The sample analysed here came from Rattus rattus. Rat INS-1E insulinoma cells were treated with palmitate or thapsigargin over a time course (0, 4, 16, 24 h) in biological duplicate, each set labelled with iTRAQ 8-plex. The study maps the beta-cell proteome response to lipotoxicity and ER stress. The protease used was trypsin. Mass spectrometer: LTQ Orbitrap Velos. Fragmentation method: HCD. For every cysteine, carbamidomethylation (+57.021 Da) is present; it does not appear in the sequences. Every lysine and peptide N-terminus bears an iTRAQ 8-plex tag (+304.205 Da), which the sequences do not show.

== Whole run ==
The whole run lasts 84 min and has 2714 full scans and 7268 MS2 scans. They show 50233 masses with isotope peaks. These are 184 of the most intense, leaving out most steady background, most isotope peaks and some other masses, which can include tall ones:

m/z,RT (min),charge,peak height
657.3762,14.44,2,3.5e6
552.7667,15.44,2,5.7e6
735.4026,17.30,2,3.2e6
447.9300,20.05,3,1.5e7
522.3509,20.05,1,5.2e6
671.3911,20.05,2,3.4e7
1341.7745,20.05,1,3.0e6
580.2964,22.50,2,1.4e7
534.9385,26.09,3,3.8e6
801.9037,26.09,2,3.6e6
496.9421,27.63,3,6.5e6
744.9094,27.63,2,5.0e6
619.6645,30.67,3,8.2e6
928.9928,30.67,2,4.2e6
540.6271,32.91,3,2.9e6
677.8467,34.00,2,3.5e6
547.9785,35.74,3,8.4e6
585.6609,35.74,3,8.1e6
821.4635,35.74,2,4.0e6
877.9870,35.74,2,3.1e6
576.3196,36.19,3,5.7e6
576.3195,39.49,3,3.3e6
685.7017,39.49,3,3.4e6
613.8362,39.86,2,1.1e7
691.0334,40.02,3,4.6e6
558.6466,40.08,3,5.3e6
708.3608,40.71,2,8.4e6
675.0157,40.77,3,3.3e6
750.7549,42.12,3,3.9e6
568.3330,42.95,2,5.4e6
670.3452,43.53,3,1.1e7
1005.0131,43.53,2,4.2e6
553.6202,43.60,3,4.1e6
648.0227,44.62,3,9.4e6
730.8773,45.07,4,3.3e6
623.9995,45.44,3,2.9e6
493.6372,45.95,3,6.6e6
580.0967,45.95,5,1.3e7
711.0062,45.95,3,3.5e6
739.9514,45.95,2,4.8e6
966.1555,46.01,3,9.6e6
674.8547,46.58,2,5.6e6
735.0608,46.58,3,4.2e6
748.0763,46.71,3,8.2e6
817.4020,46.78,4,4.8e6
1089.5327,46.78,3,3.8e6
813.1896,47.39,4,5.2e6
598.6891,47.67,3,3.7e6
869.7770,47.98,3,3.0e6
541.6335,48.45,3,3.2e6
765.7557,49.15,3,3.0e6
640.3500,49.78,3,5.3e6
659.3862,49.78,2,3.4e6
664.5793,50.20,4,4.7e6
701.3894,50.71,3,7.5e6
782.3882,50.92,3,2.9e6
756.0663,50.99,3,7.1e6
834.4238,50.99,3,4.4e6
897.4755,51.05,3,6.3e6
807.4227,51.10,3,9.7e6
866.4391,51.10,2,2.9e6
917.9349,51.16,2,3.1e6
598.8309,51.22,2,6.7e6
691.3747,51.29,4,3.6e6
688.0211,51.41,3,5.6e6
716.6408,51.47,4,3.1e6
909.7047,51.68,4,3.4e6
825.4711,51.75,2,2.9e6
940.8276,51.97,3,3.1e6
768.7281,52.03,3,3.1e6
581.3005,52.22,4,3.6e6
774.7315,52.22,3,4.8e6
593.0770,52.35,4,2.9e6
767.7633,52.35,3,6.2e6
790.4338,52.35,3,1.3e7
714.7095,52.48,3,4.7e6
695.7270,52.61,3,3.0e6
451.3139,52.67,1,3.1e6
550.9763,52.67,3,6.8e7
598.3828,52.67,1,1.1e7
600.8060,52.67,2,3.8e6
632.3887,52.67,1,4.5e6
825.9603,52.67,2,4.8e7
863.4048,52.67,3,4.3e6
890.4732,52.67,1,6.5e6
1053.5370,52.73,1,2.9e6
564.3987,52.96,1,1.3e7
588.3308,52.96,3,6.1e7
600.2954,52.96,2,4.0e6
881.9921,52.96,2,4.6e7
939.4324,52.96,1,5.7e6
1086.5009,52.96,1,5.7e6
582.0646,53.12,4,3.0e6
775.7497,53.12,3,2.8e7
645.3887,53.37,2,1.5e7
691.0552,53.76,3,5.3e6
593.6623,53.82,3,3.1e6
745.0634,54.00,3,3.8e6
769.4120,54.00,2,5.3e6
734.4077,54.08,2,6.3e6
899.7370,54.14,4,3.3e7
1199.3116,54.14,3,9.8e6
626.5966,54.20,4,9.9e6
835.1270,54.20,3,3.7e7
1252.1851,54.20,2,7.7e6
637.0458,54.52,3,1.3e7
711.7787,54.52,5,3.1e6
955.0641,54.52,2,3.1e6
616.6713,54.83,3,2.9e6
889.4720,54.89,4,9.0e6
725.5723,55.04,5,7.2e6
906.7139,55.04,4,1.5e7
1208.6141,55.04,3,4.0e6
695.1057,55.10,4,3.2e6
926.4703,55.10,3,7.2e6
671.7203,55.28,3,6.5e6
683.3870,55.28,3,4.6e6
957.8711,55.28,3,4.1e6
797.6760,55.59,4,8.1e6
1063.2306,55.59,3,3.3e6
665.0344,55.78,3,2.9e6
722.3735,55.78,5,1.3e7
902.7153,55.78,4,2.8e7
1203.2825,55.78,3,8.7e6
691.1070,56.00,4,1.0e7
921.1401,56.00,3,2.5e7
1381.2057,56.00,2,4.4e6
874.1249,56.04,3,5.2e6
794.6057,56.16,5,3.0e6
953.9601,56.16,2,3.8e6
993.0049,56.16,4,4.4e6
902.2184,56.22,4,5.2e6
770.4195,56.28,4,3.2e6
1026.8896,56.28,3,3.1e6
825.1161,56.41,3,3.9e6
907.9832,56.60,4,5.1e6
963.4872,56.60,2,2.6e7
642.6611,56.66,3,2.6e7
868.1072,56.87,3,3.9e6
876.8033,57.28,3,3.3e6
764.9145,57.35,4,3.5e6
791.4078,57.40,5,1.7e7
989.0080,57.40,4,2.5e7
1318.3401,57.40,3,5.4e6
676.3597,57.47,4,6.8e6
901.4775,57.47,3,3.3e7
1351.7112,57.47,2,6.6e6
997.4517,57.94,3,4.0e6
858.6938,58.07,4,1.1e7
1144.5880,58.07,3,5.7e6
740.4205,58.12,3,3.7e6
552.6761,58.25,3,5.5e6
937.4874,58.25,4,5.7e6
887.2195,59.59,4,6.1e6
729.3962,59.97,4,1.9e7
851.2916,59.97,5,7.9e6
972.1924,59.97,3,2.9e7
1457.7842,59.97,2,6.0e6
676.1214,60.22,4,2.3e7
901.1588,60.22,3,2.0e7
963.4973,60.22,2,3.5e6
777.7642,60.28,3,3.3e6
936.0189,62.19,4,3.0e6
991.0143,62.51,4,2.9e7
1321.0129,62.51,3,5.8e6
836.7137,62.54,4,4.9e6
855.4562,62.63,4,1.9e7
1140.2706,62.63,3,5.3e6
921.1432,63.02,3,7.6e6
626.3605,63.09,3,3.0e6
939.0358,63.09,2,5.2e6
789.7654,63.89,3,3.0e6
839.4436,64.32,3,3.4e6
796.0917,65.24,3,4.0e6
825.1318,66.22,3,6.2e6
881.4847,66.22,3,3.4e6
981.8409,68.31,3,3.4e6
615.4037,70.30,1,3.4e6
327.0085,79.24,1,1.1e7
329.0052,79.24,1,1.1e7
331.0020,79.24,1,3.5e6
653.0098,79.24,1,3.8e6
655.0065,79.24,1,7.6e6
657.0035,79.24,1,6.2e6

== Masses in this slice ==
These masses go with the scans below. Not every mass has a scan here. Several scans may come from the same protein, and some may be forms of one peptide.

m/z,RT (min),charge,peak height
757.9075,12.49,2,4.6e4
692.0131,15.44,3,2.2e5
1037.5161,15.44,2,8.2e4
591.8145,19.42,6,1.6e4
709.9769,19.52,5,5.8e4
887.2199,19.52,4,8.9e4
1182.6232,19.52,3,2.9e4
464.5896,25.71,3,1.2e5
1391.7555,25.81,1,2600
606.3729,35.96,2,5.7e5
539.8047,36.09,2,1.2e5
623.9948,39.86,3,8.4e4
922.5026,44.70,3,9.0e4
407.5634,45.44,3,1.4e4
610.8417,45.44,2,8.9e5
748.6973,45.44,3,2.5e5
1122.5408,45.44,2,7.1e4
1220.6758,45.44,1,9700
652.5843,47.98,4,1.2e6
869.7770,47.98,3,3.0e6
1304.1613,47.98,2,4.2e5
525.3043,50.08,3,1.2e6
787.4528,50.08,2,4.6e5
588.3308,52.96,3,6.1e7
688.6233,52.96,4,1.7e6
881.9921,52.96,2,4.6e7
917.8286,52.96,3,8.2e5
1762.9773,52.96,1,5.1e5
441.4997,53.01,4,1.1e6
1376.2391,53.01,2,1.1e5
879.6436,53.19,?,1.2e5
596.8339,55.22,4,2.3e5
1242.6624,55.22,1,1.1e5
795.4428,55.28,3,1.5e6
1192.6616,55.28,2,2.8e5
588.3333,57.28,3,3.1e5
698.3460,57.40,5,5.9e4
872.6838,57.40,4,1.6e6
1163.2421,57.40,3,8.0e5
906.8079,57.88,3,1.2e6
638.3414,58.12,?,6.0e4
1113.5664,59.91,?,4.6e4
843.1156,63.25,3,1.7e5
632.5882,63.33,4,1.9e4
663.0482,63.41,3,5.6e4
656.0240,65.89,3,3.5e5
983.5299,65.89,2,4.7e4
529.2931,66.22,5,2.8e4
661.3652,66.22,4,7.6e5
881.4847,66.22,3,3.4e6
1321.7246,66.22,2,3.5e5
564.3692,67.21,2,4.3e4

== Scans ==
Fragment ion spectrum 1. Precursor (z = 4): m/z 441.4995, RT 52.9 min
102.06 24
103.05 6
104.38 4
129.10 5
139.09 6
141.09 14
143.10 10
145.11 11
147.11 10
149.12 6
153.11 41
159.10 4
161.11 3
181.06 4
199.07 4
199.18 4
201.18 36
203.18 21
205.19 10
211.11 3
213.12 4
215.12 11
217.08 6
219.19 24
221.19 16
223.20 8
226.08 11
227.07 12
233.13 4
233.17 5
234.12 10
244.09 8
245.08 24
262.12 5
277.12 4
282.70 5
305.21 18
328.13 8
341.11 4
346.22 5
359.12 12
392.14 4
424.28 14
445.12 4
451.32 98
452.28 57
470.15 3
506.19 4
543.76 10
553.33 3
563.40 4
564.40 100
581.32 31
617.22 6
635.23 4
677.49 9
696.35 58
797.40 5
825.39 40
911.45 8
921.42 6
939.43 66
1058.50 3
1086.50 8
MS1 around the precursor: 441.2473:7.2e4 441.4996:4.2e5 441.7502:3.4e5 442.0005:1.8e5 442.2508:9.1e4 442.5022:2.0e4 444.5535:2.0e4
Peptide: FEDENFILK
Confidence: almost certain, 99%
From: Peptidyl-prolyl cis-trans isomerase A (Ppia, P10111, Rattus norvegicus)
Annotated peaks: imm E at 102.06 | internal-ED-CO at 217.08 | internal-EN-H2O at 226.08 | internal-ED-H2O at 227.07 | internal-NF-CO at 234.12 | internal-EN at 244.09 | internal-ED at 245.08 | internal-NF at 262.12 | y2^2 at 282.70 | intact tag at 305.21 | internal-DEN-H2O at 341.11 | internal-DEN at 359.12 | a1 at 424.28 | y1 at 451.32 | b1 at 452.28 | internal-DENF at 506.19 | a2 at 553.33 | y2 at 564.40 | b2 at 581.32 | y3 at 677.49 | b3 at 696.35 | a4 at 797.40 | b4 at 825.39 | a5 at 911.45 | b5-H2O at 921.42 | b5 at 939.43 | a6 at 1058.50 | b6 at 1086.50

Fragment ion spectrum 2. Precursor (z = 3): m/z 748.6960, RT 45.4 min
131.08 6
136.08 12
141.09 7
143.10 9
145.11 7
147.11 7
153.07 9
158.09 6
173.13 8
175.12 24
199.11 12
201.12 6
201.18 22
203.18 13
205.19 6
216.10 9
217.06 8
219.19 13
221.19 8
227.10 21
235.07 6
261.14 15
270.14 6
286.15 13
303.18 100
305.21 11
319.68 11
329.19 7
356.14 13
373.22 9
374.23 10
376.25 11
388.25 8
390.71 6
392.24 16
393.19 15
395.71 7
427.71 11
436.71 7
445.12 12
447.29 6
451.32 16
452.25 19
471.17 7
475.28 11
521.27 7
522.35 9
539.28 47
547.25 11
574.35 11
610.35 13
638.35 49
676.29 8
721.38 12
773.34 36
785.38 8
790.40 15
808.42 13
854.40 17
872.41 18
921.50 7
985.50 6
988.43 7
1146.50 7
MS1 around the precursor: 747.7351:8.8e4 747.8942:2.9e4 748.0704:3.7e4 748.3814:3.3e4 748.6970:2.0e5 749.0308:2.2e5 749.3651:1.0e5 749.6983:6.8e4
Peptide: SM[+15.9949]VM[+15.9949]SLLSANTPEEDQR
Confidence: almost certain, 99%
From: Nonsense-mediated mRNA decay factor SMG9 (Smg9, Q5PQS6, Rattus norvegicus)
Annotated peaks: y1-NH3 at 158.09 | internal-SL-CO at 173.13 | y1 at 175.12 | internal-TP at 199.11 | internal-SL at 201.12 | internal-NT at 216.10 | internal-M[+15.9949]S-H2O at 217.06 | internal-PE at 227.10 | internal-M[+15.9949]S at 235.07 | y2-NH3 at 286.15 | y2 at 303.18 | intact tag at 305.21 | internal-PEE at 356.14 | b1 at 392.24 | internal-PEED at 471.17 | b2-CH4SO at 475.28 | b2-H2O at 521.27 | b2 at 539.28 | y4 at 547.25 | b3-CH4SO at 574.35 | a3 at 610.35 | b3 at 638.35 | y5 at 676.29 | b4-CH4SO at 721.38 | y6 at 773.34 | b4 at 785.38 | b5-CH4SO at 808.42 | b5-H2O at 854.40 | b5 at 872.41 | b6-CH4SO at 921.50 | b6 at 985.50 | y8 at 988.43 | y10 at 1146.50

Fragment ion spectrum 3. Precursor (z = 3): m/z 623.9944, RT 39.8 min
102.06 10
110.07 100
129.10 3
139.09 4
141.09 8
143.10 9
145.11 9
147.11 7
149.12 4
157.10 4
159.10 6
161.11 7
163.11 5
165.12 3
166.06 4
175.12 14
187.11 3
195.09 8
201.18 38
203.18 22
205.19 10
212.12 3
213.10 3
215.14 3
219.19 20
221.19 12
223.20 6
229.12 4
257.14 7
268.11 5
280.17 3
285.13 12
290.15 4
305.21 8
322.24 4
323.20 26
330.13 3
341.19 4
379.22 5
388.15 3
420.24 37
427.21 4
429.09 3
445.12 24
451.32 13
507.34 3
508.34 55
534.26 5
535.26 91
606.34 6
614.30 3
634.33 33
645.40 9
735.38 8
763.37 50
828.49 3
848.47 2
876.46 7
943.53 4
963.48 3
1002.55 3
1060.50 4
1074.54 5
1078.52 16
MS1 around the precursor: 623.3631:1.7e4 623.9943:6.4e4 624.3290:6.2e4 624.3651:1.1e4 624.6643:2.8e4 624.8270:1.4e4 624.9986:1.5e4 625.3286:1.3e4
Peptide: DDVELSDFHGK
Confidence: almost certain, 99%
From: Pyruvate dehydrogenase phosphatase regulatory subunit, mitochondrial (Pdpr, A0A8I5ZQQ3, Rattus norvegicus)
Annotated peaks: imm E at 102.06 | imm H at 110.07 | internal-HG at 195.09 | internal-VE at 229.12 | internal-FH-CO at 257.14 | internal-FH at 285.13 | intact tag at 305.21 | y3^2 at 323.20 | b1 at 420.24 | y1 at 451.32 | y2 at 508.34 | b2 at 535.26 | a3 at 606.34 | b3 at 634.33 | y3 at 645.40 | a4 at 735.38 | b4 at 763.37 | a5 at 848.47 | b5 at 876.46 | b6 at 963.48 | b7-H2O at 1060.50 | b7 at 1078.52

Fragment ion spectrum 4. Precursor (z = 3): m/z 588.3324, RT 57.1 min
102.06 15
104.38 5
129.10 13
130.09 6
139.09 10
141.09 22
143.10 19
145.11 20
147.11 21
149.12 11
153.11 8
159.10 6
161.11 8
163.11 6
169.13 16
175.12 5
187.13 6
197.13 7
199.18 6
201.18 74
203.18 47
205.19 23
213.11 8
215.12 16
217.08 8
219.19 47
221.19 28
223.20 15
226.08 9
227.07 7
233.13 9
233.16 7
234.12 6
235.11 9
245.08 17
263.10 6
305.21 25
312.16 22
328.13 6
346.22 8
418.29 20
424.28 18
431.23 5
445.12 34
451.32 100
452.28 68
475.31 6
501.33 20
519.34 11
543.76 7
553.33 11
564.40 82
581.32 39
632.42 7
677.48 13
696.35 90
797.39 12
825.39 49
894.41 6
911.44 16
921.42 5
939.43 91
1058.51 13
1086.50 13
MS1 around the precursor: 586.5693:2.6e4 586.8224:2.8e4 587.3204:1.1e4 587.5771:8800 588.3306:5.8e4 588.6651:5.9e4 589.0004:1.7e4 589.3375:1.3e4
The same neutral mass as scan 1, in a different charge state, but 4 min later. Recurring here: that scan's b2, b3, b4, b5, b6, y1, y2 and y3.
Peptide: FEDENFILK
Confidence: almost certain, 99%
From: Peptidyl-prolyl cis-trans isomerase A (Ppia, P10111, Rattus norvegicus)
Annotated peaks: imm E at 102.06 | internal-ED-CO at 217.08 | internal-ED-H2O at 227.07 | internal-ED at 245.08 | intact tag at 305.21 | a1 at 424.28 | y1 at 451.32 | b1 at 452.28 | a2 at 553.33 | y2 at 564.40 | b2 at 581.32 | y3 at 677.48 | b3 at 696.35 | a4 at 797.39 | b4 at 825.39 | a5 at 911.44 | b5-H2O at 921.42 | b5 at 939.43 | a6 at 1058.51 | b6 at 1086.50

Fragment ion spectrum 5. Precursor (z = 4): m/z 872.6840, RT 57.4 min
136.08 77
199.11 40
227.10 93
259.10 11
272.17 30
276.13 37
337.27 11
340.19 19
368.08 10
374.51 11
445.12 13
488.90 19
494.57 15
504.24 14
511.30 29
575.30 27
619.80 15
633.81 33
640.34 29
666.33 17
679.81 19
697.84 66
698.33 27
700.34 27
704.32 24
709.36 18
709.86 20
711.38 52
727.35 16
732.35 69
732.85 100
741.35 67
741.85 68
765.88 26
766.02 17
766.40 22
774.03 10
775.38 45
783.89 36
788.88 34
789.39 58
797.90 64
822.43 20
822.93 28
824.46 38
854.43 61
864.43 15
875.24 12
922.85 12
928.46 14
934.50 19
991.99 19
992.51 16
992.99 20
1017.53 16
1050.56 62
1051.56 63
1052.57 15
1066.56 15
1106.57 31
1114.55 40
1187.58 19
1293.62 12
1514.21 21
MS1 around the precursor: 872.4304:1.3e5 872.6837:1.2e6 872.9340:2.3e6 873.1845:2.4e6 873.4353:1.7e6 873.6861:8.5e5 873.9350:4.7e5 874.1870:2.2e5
Peptide: QRDTEM[+15.9949]GQQSLLFQIDYPEIAEGVM[+15.9949]PR
Confidence: almost certain, 99%
From: Splicing factor 3A subunit 2 (Sf3a2, Q6AXT8, Rattus norvegicus)
Annotated peaks: imm Y at 136.08 | internal-PE-CO at 199.11 | internal-PE at 227.10 | y2 at 272.17 | internal-FQ at 276.13 | internal-PEI at 340.19 | internal-FQID at 504.24 | y5-CH4SO at 511.30 | y5 at 575.30 | b8^2 at 633.81 | y6-CH4SO at 640.34 | b9^2 at 697.84 | b9^2 13C at 698.33 | y6 at 704.32 | y7-CH4SO at 711.38 | b10-H2O^2 at 732.35 | b10-NH3^2 at 732.85 | b10^2 at 741.35 | b10^2 13C at 741.85 | y7 at 775.38 | b11-H2O^2 at 788.88 | b11-NH3^2 at 789.39 | b11^2 at 797.90 | y8-CH4SO at 824.46 | b12^2 at 854.43 | b5 at 934.50 | b14^2 at 991.99 | b14^2 13C at 992.51 | y9 at 1017.53 | y10-CH4SO at 1050.56 | y10-CH4SO 13C at 1051.56 | y10-CH4SO 13C2 at 1052.57 | y10 at 1114.55 | b17^2 at 1187.58

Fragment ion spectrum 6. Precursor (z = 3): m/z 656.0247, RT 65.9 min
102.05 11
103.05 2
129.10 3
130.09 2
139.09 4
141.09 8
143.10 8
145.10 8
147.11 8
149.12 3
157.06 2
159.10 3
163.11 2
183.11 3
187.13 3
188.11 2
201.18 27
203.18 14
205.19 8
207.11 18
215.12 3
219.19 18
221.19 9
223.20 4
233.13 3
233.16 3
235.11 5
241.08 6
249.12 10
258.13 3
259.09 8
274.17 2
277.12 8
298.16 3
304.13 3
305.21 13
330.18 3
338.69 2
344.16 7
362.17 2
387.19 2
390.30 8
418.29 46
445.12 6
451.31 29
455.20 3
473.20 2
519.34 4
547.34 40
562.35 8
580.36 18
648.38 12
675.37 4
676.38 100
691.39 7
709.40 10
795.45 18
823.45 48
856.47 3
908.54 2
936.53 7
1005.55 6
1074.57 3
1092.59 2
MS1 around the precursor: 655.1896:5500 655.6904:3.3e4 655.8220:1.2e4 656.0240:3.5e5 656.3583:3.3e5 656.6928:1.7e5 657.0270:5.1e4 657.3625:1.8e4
Peptide: IEEFLSSFEEK
Confidence: almost certain, 99%
From: Nardilysin (Nrdc, P47245, Rattus norvegicus)
Annotated peaks: imm E at 102.05 | internal-SF-CO at 207.11 | internal-SF at 235.11 | internal-EE-H2O at 241.08 | internal-EF-CO at 249.12 | internal-EE at 259.09 | internal-EF at 277.12 | intact tag at 305.21 | a1 at 390.30 | b1 at 418.29 | y1 at 451.31 | a2 at 519.34 | b2 at 547.34 | y2-H2O at 562.35 | y2 at 580.36 | a3 at 648.38 | b3 at 676.38 | y3-H2O at 691.39 | y3 at 709.40 | a4 at 795.45 | b4 at 823.45 | y4 at 856.47 | a5 at 908.54 | b5 at 936.53 | b6-H2O at 1005.55

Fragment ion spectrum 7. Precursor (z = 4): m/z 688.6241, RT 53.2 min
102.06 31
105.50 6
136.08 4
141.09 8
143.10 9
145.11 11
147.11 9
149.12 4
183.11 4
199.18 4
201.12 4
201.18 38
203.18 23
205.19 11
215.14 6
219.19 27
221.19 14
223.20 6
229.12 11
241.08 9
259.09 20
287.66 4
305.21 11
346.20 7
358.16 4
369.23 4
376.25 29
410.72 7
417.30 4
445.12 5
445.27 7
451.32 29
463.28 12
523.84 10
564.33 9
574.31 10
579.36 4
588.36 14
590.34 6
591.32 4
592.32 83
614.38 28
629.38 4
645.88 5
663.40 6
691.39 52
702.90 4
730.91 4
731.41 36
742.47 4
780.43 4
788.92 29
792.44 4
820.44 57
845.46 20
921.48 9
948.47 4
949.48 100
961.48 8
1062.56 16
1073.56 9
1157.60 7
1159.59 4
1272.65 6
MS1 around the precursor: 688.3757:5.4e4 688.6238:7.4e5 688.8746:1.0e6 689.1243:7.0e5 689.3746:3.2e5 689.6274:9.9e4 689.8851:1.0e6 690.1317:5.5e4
Peptide: ASEVEEILDGNDEKYK
Confidence: almost certain, 99%
From: SWI/SNF-related matrix-associated actin-dependent regulator of chromatin subfamily B member 1 (Smarcb1, A0ABK0KYM1, Rattus norvegicus)
Annotated peaks: imm E at 102.06 | imm Y at 136.08 | internal-EV-CO at 201.12 | internal-EV at 229.12 | internal-EE-H2O at 241.08 | internal-EE at 259.09 | intact tag at 305.21 | internal-EVE at 358.16 | b1 at 376.25 | b2-H2O at 445.27 | y1 at 451.32 | b2 at 463.28 | y3^2 at 523.84 | a3 at 564.33 | b3-H2O at 574.31 | y4-H2O^2 at 579.36 | y4^2 at 588.36 | b3 at 592.32 | y2 at 614.38 | y5^2 at 645.88 | a4 at 663.40 | b4 at 691.39 | y6^2 at 702.90 | y7^2 at 731.41 | y8^2 at 788.92 | a5 at 792.44 | b5 at 820.44 | y9^2 at 845.46 | a6 at 921.48 | b6 at 949.48 | b7 at 1062.56

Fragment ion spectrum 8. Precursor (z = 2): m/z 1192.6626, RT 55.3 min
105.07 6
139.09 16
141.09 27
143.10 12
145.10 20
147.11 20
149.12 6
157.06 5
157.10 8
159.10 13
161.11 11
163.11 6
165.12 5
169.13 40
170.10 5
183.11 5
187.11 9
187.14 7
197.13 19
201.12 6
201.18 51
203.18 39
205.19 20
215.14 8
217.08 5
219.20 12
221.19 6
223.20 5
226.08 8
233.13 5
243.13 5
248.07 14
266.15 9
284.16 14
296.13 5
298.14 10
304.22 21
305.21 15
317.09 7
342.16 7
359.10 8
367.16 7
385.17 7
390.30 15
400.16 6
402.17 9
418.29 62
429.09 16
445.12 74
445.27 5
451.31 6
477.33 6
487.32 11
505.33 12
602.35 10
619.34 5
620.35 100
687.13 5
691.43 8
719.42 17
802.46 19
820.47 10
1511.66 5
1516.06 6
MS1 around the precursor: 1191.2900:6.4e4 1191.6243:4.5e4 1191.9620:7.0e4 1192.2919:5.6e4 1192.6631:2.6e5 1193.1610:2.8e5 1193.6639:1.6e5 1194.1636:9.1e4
Peptide: LSDVTLVPVSCSELEK
Confidence: highly likely, 90%
From: Putative hydrolase DDAH2 (Ddah2, Q6MG60, Rattus norvegicus)
Annotated peaks: internal-PVS-H2O at 266.15 | internal-PVS at 284.16 | intact tag at 305.21 | a1 at 390.30 | b1 at 418.29 | y1 at 451.31 | a2 at 477.33 | b2-H2O at 487.32 | b2 at 505.33 | b3-H2O at 602.35 | b3 at 620.35 | a4 at 691.43 | b4 at 719.42 | b5-H2O at 802.46 | b5 at 820.47

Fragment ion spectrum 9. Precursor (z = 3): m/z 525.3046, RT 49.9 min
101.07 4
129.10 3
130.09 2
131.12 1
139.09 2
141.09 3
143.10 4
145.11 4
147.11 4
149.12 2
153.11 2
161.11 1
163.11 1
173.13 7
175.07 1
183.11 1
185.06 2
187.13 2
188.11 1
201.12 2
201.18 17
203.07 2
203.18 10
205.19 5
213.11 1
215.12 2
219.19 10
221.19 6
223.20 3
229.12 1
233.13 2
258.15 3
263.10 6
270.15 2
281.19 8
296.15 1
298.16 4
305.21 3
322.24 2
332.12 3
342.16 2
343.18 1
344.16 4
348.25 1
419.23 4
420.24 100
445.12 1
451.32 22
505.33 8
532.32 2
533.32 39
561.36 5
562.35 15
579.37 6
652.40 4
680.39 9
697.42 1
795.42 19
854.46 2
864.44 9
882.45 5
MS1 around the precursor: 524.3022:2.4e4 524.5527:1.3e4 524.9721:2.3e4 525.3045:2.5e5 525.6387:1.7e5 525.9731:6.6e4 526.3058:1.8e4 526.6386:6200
Peptide: DIFDSLQK
Confidence: almost certain, 99%
From: Exopolyphosphatase PRUNE1 (Prune1, Q6AYG3, Rattus norvegicus)
Annotated peaks: imm Q at 101.07 | internal-SL-CO at 173.13 | internal-DS-CO at 175.07 | internal-SL-H2O at 183.11 | internal-DS-H2O at 185.06 | internal-SL at 201.12 | internal-DS at 203.07 | internal-FD at 263.10 | intact tag at 305.21 | b1 at 420.24 | y1 at 451.32 | a2 at 505.33 | b2 at 533.32 | y2-H2O at 561.36 | y2-NH3 at 562.35 | y2 at 579.37 | a3 at 652.40 | b3 at 680.39 | b4 at 795.42 | a5 at 854.46 | b5-H2O at 864.44 | b5 at 882.45

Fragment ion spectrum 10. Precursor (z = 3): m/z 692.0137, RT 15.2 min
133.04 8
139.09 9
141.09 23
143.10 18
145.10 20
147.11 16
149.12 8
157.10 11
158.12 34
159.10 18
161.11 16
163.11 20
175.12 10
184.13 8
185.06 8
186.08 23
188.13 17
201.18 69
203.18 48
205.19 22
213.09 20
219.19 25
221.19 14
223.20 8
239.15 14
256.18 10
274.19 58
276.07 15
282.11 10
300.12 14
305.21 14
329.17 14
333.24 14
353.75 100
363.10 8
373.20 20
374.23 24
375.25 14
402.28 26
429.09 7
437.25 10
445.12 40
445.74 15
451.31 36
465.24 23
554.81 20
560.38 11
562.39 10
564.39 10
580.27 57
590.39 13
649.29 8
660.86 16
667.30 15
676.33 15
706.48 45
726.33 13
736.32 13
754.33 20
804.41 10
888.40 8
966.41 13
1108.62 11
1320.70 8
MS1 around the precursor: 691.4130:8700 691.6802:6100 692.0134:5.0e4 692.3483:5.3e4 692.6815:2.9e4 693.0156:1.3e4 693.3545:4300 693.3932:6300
Peptide: CDSSPDSAEDVRK
Confidence: almost certain, 99%
From: Alpha-2-HS-glycoprotein (AHSG, P12763, Bos taurus), a common contaminant
Annotated peaks: imm C(cam) at 133.04 | internal-SPD-H2O at 282.11 | internal-SPD at 300.12 | intact tag at 305.21 | y3^2 at 353.75 | a1 at 437.25 | y1 at 451.31 | b1 at 465.24 | y7^2 at 554.81 | b2 at 580.27 | y2-NH3 at 590.39 | b3-H2O at 649.29 | y9^2 at 660.86 | b3 at 667.30 | y3 at 706.48 | a4 at 726.33 | b4-H2O at 736.32 | b4 at 754.33 | b6 at 966.41 | y7 at 1108.62 | y9 at 1320.70

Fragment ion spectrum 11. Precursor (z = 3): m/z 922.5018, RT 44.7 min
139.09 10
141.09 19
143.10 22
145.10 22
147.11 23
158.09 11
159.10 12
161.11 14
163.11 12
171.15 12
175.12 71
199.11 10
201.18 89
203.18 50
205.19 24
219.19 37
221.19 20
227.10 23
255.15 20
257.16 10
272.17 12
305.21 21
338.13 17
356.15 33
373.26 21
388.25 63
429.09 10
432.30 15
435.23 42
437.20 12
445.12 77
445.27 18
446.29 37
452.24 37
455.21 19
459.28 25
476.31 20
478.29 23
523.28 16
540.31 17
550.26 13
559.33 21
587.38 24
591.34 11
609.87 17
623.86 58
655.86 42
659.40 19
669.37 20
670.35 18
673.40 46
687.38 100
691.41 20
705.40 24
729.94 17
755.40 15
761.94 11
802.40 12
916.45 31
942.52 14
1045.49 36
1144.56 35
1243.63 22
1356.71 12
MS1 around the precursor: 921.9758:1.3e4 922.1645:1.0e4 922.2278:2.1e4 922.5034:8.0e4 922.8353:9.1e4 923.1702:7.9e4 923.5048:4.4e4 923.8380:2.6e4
Peptide: M[+15.9949]AKPEEVLVVENDQGEVVR
Confidence: almost certain, 99%
From: Exportin-1 (Xpo1, Q80U96, Rattus norvegicus)
Annotated peaks: y1-NH3 at 158.09 | y1 at 175.12 | y2-NH3 at 257.16 | intact tag at 305.21 | internal-PEE-H2O at 338.13 | internal-PEE at 356.15 | y3 at 373.26 | b1 at 452.24 | internal-PEEV at 455.21 | b2-CH4SO at 459.28 | b3^2 at 478.29 | b2 at 523.28 | y5 at 559.33 | b5^2 at 591.34 | b6^2 at 655.86 | internal-KPE at 659.40 | y6-H2O at 669.37 | y6-NH3 at 670.35 | y6 at 687.38 | b7^2 at 705.40 | b8^2 at 761.94 | y7 at 802.40 | y8 at 916.45 | y9 at 1045.49 | y10 at 1144.56 | y11 at 1243.63 | y12 at 1356.71

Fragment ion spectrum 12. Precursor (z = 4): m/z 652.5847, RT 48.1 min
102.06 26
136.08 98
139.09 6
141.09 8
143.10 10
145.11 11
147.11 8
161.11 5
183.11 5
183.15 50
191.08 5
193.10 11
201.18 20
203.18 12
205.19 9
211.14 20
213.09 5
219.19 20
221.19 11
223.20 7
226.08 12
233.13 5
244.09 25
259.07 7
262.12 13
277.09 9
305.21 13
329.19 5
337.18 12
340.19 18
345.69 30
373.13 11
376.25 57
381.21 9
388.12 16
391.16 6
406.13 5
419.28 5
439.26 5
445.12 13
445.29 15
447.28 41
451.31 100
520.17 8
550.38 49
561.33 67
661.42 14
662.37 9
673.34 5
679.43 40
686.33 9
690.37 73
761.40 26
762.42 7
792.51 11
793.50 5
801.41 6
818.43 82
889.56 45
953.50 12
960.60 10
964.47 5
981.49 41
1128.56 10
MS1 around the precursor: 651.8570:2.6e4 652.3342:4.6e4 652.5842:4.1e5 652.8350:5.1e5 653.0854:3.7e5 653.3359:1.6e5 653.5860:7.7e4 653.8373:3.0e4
Peptide: AANEAGYFNEEM[+15.9949]APIEVK
Confidence: almost certain, 99%
From: 3-ketoacyl-CoA thiolase, mitochondrial (Acaa2, P13437, Rattus norvegicus)
Annotated peaks: imm E at 102.06 | imm Y at 136.08 | internal-PI-CO at 183.15 | internal-PI at 211.14 | internal-NE-H2O at 226.08 | internal-NE at 244.09 | internal-EM[+15.9949]-H2O at 259.07 | internal-FN at 262.12 | internal-EM[+15.9949] at 277.09 | intact tag at 305.21 | internal-PIE at 340.19 | internal-NEE at 373.13 | b1 at 376.25 | internal-FNE at 391.16 | internal-PIEV at 439.26 | y5^2 at 445.29 | b2 at 447.28 | y1 at 451.31 | internal-NEEM[+15.9949] at 520.17 | y2 at 550.38 | b3 at 561.33 | y3-H2O at 661.42 | a4 at 662.37 | b4-NH3 at 673.34 | y3 at 679.43 | b4 at 690.37 | b5 at 761.40 | b5 13C at 762.42 | y4 at 792.51 | y4 13C at 793.50 | b6 at 818.43 | y5 at 889.56 | a7 at 953.50 | y6 at 960.60 | b7-NH3 at 964.47 | b7 at 981.49 | b8 at 1128.56

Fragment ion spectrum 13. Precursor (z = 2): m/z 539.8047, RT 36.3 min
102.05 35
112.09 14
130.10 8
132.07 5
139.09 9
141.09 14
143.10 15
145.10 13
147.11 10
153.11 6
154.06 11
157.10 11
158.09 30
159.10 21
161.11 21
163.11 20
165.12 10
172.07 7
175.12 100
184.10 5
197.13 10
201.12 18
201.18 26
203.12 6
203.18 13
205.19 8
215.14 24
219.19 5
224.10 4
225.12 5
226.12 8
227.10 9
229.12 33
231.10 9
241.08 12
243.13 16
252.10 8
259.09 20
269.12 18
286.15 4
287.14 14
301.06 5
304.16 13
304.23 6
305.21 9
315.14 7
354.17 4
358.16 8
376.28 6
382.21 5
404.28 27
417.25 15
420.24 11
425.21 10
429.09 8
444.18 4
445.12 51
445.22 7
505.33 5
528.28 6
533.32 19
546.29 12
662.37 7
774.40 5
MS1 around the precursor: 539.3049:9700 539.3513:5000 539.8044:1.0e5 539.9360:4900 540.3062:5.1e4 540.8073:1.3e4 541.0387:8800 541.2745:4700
Peptide: unidentified

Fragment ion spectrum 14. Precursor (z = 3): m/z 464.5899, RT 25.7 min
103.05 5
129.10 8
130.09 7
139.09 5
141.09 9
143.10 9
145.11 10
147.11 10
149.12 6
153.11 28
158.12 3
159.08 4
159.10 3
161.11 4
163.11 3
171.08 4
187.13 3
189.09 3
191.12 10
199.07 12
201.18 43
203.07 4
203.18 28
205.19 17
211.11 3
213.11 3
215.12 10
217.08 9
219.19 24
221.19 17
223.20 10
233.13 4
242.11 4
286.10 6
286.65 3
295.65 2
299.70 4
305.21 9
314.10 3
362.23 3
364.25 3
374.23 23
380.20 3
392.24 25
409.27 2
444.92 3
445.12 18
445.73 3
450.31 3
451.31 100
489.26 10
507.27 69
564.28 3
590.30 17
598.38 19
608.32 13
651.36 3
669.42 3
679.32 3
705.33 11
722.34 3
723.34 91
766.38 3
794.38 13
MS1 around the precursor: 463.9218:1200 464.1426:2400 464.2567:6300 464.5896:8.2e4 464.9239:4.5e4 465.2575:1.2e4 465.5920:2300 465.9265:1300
Peptide: SDTDAFK
Confidence: almost certain, 99%
From: Carnitine O-palmitoyltransferase 2, mitochondrial (Cpt2, P18886, Rattus norvegicus)
Annotated peaks: internal-DT-CO at 189.09 | internal-DT-H2O at 199.07 | internal-DT at 217.08 | y2^2 at 299.70 | intact tag at 305.21 | a1 at 364.25 | b1 at 392.24 | y1 at 451.31 | b2-H2O at 489.26 | b2 at 507.27 | b3-H2O at 590.30 | y2 at 598.38 | b3 at 608.32 | y3 at 669.42 | b4-H2O at 705.33 | b4 at 723.34 | a5 at 766.38 | b5 at 794.38

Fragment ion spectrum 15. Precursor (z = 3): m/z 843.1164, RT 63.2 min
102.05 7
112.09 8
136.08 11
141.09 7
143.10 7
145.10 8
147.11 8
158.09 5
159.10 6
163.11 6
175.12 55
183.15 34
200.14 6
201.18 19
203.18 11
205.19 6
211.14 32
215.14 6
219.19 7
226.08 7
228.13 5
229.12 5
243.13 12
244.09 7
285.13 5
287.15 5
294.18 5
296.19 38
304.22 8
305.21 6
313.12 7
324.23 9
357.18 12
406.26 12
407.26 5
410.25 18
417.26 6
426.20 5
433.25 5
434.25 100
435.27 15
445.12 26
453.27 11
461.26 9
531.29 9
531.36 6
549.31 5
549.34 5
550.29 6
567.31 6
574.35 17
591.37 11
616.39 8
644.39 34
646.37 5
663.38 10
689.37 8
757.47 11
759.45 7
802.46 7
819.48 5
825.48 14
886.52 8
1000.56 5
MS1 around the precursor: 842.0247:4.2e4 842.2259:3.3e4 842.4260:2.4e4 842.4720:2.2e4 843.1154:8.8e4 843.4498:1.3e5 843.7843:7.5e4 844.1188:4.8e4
Peptide: EPLLENLTSEYDLDLFRR
Confidence: almost certain, 99%
From: Histone acetyltransferase KAT7 (Kat7, Q810T5, Rattus norvegicus)
Annotated peaks: imm E at 102.05 | imm R-NH3 at 112.09 | imm Y at 136.08 | y1-NH3 at 158.09 | y1 at 175.12 | internal-PL-CO at 183.15 | internal-NL-CO at 200.14 | internal-PL at 211.14 | internal-LT at 215.14 | internal-EN-H2O at 226.08 | internal-NL at 228.13 | internal-DL at 229.12 | internal-LE at 243.13 | internal-EN at 244.09 | y4^2 at 296.19 | intact tag at 305.21 | internal-PLL at 324.23 | internal-LEN at 357.18 | a1 at 406.26 | a1 13C at 407.26 | y6^2 at 410.25 | internal-LFR at 417.26 | b1 at 434.25 | internal-PLLE at 453.27 | y3-NH3 at 461.26 | internal-PLLEN at 567.31 | y4-NH3 at 574.35 | y4 at 591.37 | a3 at 616.39 | b3 at 644.39 | y5-NH3 at 689.37 | b4 at 757.47 | y6-NH3 at 802.46 | y6 at 819.48 | b5 at 886.52 | b6 at 1000.56

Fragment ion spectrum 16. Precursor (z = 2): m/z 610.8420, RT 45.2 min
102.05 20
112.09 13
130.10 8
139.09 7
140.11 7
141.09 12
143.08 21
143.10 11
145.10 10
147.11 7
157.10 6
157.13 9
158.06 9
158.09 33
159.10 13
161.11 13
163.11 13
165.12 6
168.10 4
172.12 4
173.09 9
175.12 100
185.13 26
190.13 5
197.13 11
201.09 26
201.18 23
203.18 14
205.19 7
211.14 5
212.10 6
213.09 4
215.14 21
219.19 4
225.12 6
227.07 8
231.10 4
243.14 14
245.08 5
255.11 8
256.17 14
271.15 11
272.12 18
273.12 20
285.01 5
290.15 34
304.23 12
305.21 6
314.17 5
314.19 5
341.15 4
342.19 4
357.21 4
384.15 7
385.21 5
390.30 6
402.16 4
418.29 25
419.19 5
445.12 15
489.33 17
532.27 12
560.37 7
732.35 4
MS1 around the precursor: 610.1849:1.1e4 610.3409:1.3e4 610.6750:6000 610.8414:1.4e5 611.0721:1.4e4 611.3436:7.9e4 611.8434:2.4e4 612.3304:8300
Peptide: LAAELEDR
Confidence: almost certain, 99%
From: Regulation of nuclear pre-mRNA domain-containing protein (Rprd1b, B5DEK0, Rattus norvegicus)
Annotated peaks: imm E at 102.05 | imm R-NH3 at 112.09 | y1-NH3 at 158.09 | y1 at 175.12 | internal-AAE at 272.12 | y2-NH3 at 273.12 | y2 at 290.15 | intact tag at 305.21 | internal-AEL at 314.17 | internal-AAEL at 385.21 | a1 at 390.30 | y3-NH3 at 402.16 | b1 at 418.29 | y3 at 419.19 | b2 at 489.33 | y4 at 532.27 | b3 at 560.37 | y6 at 732.35

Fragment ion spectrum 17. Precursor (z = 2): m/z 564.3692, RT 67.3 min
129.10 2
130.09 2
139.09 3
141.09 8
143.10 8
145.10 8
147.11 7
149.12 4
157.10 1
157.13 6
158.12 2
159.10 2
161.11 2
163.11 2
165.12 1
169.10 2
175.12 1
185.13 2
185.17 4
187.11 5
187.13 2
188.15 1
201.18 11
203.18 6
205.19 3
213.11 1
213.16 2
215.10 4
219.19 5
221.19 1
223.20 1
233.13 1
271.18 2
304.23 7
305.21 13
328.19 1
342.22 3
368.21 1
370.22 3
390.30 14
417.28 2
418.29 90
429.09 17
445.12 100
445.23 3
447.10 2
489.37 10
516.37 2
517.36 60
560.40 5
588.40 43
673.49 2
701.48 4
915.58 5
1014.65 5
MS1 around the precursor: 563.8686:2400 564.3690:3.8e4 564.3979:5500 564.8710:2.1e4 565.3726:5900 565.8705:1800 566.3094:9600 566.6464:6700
Peptide: not identified

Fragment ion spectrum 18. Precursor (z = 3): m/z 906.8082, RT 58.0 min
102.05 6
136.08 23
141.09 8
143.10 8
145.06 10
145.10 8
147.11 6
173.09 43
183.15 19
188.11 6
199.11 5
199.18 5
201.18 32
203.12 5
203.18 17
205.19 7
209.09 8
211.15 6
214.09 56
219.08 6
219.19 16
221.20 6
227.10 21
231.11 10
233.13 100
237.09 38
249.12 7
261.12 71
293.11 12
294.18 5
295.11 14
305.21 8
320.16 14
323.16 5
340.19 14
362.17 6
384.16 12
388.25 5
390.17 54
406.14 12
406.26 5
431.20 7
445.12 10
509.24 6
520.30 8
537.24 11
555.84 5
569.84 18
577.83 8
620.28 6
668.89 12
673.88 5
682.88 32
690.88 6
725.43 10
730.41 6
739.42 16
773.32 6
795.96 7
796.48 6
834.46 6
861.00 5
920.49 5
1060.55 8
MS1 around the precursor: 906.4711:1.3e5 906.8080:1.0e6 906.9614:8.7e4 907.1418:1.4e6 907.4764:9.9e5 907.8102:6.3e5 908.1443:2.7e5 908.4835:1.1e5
Peptide: no confident match

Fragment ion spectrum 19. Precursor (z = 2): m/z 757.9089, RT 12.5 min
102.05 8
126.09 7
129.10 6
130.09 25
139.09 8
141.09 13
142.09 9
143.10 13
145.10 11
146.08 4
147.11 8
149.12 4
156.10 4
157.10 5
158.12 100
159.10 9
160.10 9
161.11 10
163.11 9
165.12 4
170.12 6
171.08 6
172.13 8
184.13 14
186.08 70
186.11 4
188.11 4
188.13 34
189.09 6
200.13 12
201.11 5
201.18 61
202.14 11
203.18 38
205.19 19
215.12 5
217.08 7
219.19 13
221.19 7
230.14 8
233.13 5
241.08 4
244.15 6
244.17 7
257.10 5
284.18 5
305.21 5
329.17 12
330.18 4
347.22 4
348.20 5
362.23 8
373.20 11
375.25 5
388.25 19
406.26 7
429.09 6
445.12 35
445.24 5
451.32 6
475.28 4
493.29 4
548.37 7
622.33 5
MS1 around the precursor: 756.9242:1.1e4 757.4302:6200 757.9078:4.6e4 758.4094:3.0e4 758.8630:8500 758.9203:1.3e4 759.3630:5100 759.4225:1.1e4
Peptide: TSEEDTPK
Confidence: highly likely, 90%
From: Inhibitor of growth family, member 5 (Ing5, A0A8I6GKJ6, Rattus norvegicus)
Annotated peaks: imm E at 102.05 | intact tag at 305.21 | b1 at 406.26 | y1 at 451.32 | b2-H2O at 475.28 | b2 at 493.29 | y2 at 548.37 | b3 at 622.33

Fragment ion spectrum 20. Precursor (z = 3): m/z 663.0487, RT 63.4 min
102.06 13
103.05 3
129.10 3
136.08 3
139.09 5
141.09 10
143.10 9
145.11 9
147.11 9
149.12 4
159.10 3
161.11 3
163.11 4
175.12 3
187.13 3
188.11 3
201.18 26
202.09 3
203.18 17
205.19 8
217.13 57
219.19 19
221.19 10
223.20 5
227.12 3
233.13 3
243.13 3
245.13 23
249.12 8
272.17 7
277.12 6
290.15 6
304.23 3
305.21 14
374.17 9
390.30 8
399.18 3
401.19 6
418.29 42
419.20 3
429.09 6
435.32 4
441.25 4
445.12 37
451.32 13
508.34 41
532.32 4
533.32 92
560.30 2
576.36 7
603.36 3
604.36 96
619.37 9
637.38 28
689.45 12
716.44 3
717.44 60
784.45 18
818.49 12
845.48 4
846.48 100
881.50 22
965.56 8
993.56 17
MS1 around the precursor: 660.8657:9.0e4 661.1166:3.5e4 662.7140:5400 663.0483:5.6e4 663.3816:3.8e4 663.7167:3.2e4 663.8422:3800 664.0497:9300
Peptide: IDALEFLPFEGK
Confidence: almost certain, 99%
From: tRNA (guanine(10)-N(2))-methyltransferase TRMT11 (Trmt11, Q7TNK6, Rattus norvegicus)
Annotated peaks: imm E at 102.06 | internal-PF-CO at 217.13 | internal-LE at 243.13 | internal-PF at 245.13 | internal-EF-CO at 249.12 | internal-EF at 277.12 | intact tag at 305.21 | internal-PFE at 374.17 | a1 at 390.30 | b1 at 418.29 | y5^2 at 441.25 | y1 at 451.32 | y2 at 508.34 | b2 at 533.32 | a3 at 576.36 | b3 at 604.36 | y3-H2O at 619.37 | y3 at 637.38 | a4 at 689.45 | b4 at 717.44 | y4 at 784.45 | a5 at 818.49 | b5 at 846.48 | y5 at 881.50 | a6 at 965.56 | b6 at 993.56

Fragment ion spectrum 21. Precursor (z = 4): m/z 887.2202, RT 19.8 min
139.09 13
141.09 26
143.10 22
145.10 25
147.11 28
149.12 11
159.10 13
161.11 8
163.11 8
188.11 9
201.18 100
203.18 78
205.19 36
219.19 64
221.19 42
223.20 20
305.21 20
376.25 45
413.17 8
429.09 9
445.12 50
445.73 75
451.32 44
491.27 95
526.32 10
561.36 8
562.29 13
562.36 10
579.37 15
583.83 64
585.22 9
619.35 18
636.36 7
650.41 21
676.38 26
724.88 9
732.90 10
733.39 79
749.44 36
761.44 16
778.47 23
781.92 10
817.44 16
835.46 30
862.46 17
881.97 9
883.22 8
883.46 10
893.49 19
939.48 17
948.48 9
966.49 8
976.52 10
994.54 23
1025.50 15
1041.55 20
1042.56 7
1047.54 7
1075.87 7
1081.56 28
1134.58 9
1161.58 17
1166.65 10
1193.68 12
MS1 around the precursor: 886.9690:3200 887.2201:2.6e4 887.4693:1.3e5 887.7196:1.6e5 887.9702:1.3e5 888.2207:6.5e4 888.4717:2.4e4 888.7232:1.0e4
Peptide: ADAGKDANNPAENGDAKTDQAQK
Confidence: highly likely, 90%
From: Non-histone chromosomal protein HMG-17 (ENSRNOG00000068549, A0A8I6AC51, Rattus norvegicus)
Annotated peaks: intact tag at 305.21 | b1 at 376.25 | y1 at 451.32 | b2 at 491.27 | b5^2 at 526.32 | y2-H2O at 561.36 | y2 at 579.37 | b6^2 at 583.83 | y3 at 650.41 | b8^2 at 676.38 | b9-NH3^2 at 724.88 | b9^2 at 733.39 | y8^2 at 749.44 | y4-NH3 at 761.44 | y4 at 778.47 | b10^2 at 781.92 | b11^2 at 817.44 | y10^2 at 835.46 | b12^2 at 881.97 | y5 at 893.49 | y12-NH3^2 at 948.48 | y19^3 at 976.52 | y6 at 994.54 | b6 at 1166.65

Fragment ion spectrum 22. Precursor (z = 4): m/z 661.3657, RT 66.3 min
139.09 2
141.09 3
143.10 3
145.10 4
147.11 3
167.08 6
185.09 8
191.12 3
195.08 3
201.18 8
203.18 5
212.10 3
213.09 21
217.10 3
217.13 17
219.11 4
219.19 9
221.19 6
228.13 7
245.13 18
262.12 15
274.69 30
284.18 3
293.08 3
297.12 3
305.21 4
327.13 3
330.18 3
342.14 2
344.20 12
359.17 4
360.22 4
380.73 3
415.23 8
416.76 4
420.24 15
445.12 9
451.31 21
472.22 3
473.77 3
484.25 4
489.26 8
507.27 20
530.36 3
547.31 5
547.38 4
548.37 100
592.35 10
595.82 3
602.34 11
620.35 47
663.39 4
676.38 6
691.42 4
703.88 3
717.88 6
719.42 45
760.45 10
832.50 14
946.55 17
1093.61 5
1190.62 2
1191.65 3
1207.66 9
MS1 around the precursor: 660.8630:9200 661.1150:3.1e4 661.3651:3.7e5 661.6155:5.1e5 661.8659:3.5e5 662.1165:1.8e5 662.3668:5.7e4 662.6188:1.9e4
Peptide: DSIVLNFNPFVAFNPDPK
Confidence: almost certain, 99%
From: a variant or close relative of Carnitine O-palmitoyltransferase 2, mitochondrial (Cpt2, P18886, Rattus norvegicus)
Annotated peaks: internal-PD-CO at 185.09 | internal-AF-CO at 191.12 | internal-NP at 212.10 | internal-PD at 213.09 | internal-PF-CO at 217.13 | internal-AF at 219.11 | internal-LN at 228.13 | internal-PF at 245.13 | internal-NF at 262.12 | y2^2 at 274.69 | intact tag at 305.21 | internal-NPD at 327.13 | internal-PFV at 344.20 | internal-FNP at 359.17 | y4^2 at 380.73 | internal-PFVA at 415.23 | b1 at 420.24 | y1 at 451.31 | b2-H2O at 489.26 | b2 at 507.27 | y2-H2O at 530.36 | y2 at 548.37 | a3 at 592.35 | b3-H2O at 602.34 | b3 at 620.35 | y3 at 663.39 | a4 at 691.42 | b4 at 719.42 | y4 at 760.45 | b5 at 832.50 | b6 at 946.55 | b7 at 1093.61 | b8-NH3 at 1190.62 | b8-NH3 13C at 1191.65 | b8 at 1207.66

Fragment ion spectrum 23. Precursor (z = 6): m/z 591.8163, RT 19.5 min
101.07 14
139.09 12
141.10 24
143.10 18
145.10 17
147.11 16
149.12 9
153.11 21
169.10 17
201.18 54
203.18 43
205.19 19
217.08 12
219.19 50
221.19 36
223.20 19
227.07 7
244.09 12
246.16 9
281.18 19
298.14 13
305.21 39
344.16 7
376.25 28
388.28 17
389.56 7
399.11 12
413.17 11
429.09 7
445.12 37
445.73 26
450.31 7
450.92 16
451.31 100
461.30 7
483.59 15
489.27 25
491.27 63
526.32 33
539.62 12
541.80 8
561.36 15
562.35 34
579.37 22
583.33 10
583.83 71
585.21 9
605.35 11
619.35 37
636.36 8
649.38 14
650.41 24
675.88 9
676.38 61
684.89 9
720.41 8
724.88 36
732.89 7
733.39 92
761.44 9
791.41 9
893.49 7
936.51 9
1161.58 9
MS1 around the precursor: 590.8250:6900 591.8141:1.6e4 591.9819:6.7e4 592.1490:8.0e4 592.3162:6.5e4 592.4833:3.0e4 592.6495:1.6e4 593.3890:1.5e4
Same neutral mass as scan 21, at another charge and at about the same time. The peaks in common include that scan's b5^2, b6^2, b8^2, b9^2, y1, y2, y3 and y5.
Peptide: ADAGKDANNPAENGDAKTDQAQK
Confidence: highly likely, 90%
From: Non-histone chromosomal protein HMG-17 (ENSRNOG00000068549, A0A8I6AC51, Rattus norvegicus)
Annotated peaks: imm Q at 101.07 | internal-PA-CO at 141.10 | internal-PA at 169.10 | internal-TD at 217.08 | internal-EN at 244.09 | internal-PAE at 298.14 | intact tag at 305.21 | b1 at 376.25 | y1 at 451.31 | y6-NH3^2 at 489.27 | b2 at 491.27 | b5^2 at 526.32 | y2-H2O at 561.36 | y2-NH3 at 562.35 | y2 at 579.37 | b6^2 at 583.83 | internal-GKD at 605.35 | internal-KTD at 649.38 | y3 at 650.41 | b8^2 at 676.38 | internal-DAKT at 720.41 | b9-NH3^2 at 724.88 | b9^2 at 733.39 | y4-NH3 at 761.44 | y5 at 893.49

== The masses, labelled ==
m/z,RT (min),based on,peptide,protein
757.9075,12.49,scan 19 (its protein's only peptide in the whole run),TSEEDTPK,Ing5 (rests on one peptide)
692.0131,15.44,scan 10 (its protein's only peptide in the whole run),CDSSPDSAEDVRK,"AHSG of Bos taurus, a contaminant (rests on one peptide)"
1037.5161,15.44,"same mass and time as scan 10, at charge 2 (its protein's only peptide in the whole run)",CDSSPDSAEDVRK,"AHSG of Bos taurus, a contaminant (rests on one peptide)"
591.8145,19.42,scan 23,ADAGKDANNPAENGDAKTDQAQK,Non-histone chromosomal protein HMG-17 (A0A8I6AC51)
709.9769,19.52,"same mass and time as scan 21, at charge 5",ADAGKDANNPAENGDAKTDQAQK,Non-histone chromosomal protein HMG-17 (A0A8I6AC51)
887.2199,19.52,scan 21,ADAGKDANNPAENGDAKTDQAQK,Non-histone chromosomal protein HMG-17 (A0A8I6AC51)
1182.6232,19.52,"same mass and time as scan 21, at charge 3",ADAGKDANNPAENGDAKTDQAQK,Non-histone chromosomal protein HMG-17 (A0A8I6AC51)
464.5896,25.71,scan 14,SDTDAFK,Cpt2
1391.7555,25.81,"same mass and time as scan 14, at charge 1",SDTDAFK,Cpt2
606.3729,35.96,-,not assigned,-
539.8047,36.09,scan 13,not assigned,-
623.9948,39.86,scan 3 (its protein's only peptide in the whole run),DDVELSDFHGK,Pdpr (rests on one peptide)
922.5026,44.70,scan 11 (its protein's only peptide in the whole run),M[+15.9949]AKPEEVLVVENDQGEVVR,Xpo1 (rests on one peptide)
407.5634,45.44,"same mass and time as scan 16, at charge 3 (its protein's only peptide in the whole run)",LAAELEDR,Rprd1b (rests on one peptide)
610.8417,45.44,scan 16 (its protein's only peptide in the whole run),LAAELEDR,Rprd1b (rests on one peptide)
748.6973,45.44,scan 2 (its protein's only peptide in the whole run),SM[+15.9949]VM[+15.9949]SLLSANTPEEDQR,Smg9 (rests on one peptide)
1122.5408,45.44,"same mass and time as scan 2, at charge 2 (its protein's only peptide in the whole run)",SM[+15.9949]VM[+15.9949]SLLSANTPEEDQR,Smg9 (rests on one peptide)
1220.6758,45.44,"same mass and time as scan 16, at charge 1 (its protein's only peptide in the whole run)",LAAELEDR,Rprd1b (rests on one peptide)
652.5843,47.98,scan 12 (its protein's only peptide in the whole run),AANEAGYFNEEM[+15.9949]APIEVK,Acaa2 (rests on one peptide)
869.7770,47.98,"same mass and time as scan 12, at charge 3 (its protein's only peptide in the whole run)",AANEAGYFNEEM[+15.9949]APIEVK,Acaa2 (rests on one peptide)
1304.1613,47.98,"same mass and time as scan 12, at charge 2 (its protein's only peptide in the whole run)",AANEAGYFNEEM[+15.9949]APIEVK,Acaa2 (rests on one peptide)
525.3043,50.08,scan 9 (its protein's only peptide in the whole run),DIFDSLQK,Prune1 (rests on one peptide)
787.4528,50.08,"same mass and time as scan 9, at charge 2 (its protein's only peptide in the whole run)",DIFDSLQK,Prune1 (rests on one peptide)
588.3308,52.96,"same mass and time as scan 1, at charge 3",FEDENFILK,Ppia
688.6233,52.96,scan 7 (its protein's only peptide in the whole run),ASEVEEILDGNDEKYK,Smarcb1 (rests on one peptide)
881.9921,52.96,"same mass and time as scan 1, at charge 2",FEDENFILK,Ppia
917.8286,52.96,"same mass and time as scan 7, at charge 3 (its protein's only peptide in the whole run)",ASEVEEILDGNDEKYK,Smarcb1 (rests on one peptide)
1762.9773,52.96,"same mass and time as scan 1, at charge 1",FEDENFILK,Ppia
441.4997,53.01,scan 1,FEDENFILK,Ppia
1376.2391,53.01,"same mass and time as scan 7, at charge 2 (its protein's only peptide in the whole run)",ASEVEEILDGNDEKYK,Smarcb1 (rests on one peptide)
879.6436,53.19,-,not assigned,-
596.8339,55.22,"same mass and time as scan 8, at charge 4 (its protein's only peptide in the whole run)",LSDVTLVPVSCSELEK,Ddah2 (rests on one peptide)
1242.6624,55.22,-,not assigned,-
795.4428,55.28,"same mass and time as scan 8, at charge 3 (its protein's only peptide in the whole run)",LSDVTLVPVSCSELEK,Ddah2 (rests on one peptide)
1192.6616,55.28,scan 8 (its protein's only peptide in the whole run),LSDVTLVPVSCSELEK,Ddah2 (rests on one peptide)
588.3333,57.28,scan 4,FEDENFILK,Ppia
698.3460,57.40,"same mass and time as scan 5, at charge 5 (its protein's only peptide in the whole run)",QRDTEM[+15.9949]GQQSLLFQIDYPEIAEGVM[+15.9949]PR,Sf3a2 (rests on one peptide)
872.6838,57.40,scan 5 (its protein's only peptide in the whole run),QRDTEM[+15.9949]GQQSLLFQIDYPEIAEGVM[+15.9949]PR,Sf3a2 (rests on one peptide)
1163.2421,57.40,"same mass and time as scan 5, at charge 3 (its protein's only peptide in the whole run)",QRDTEM[+15.9949]GQQSLLFQIDYPEIAEGVM[+15.9949]PR,Sf3a2 (rests on one peptide)
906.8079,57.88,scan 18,not assigned,-
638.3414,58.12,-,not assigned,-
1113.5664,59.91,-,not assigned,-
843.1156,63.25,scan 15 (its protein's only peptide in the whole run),EPLLENLTSEYDLDLFRR,Kat7 (rests on one peptide)
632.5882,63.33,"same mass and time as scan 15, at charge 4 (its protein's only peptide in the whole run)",EPLLENLTSEYDLDLFRR,Kat7 (rests on one peptide)
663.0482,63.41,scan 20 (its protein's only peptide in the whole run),IDALEFLPFEGK,Trmt11 (rests on one peptide)
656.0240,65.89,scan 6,IEEFLSSFEEK,Nrdc
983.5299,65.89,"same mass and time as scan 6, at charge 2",IEEFLSSFEEK,Nrdc
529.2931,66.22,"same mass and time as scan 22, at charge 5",DSIVLNFNPFVAFNPDPK,a variant or close relative of Cpt2
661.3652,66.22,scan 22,DSIVLNFNPFVAFNPDPK,a variant or close relative of Cpt2
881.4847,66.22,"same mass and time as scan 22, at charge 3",DSIVLNFNPFVAFNPDPK,a variant or close relative of Cpt2
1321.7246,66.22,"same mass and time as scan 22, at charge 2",DSIVLNFNPFVAFNPDPK,a variant or close relative of Cpt2
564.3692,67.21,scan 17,not assigned,-

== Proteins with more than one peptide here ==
- Scans 14 and 22: 2 peptides of Carnitine O-palmitoyltransferase 2, mitochondrial (Cpt2, P18886, Rattus norvegicus) or of its close relatives.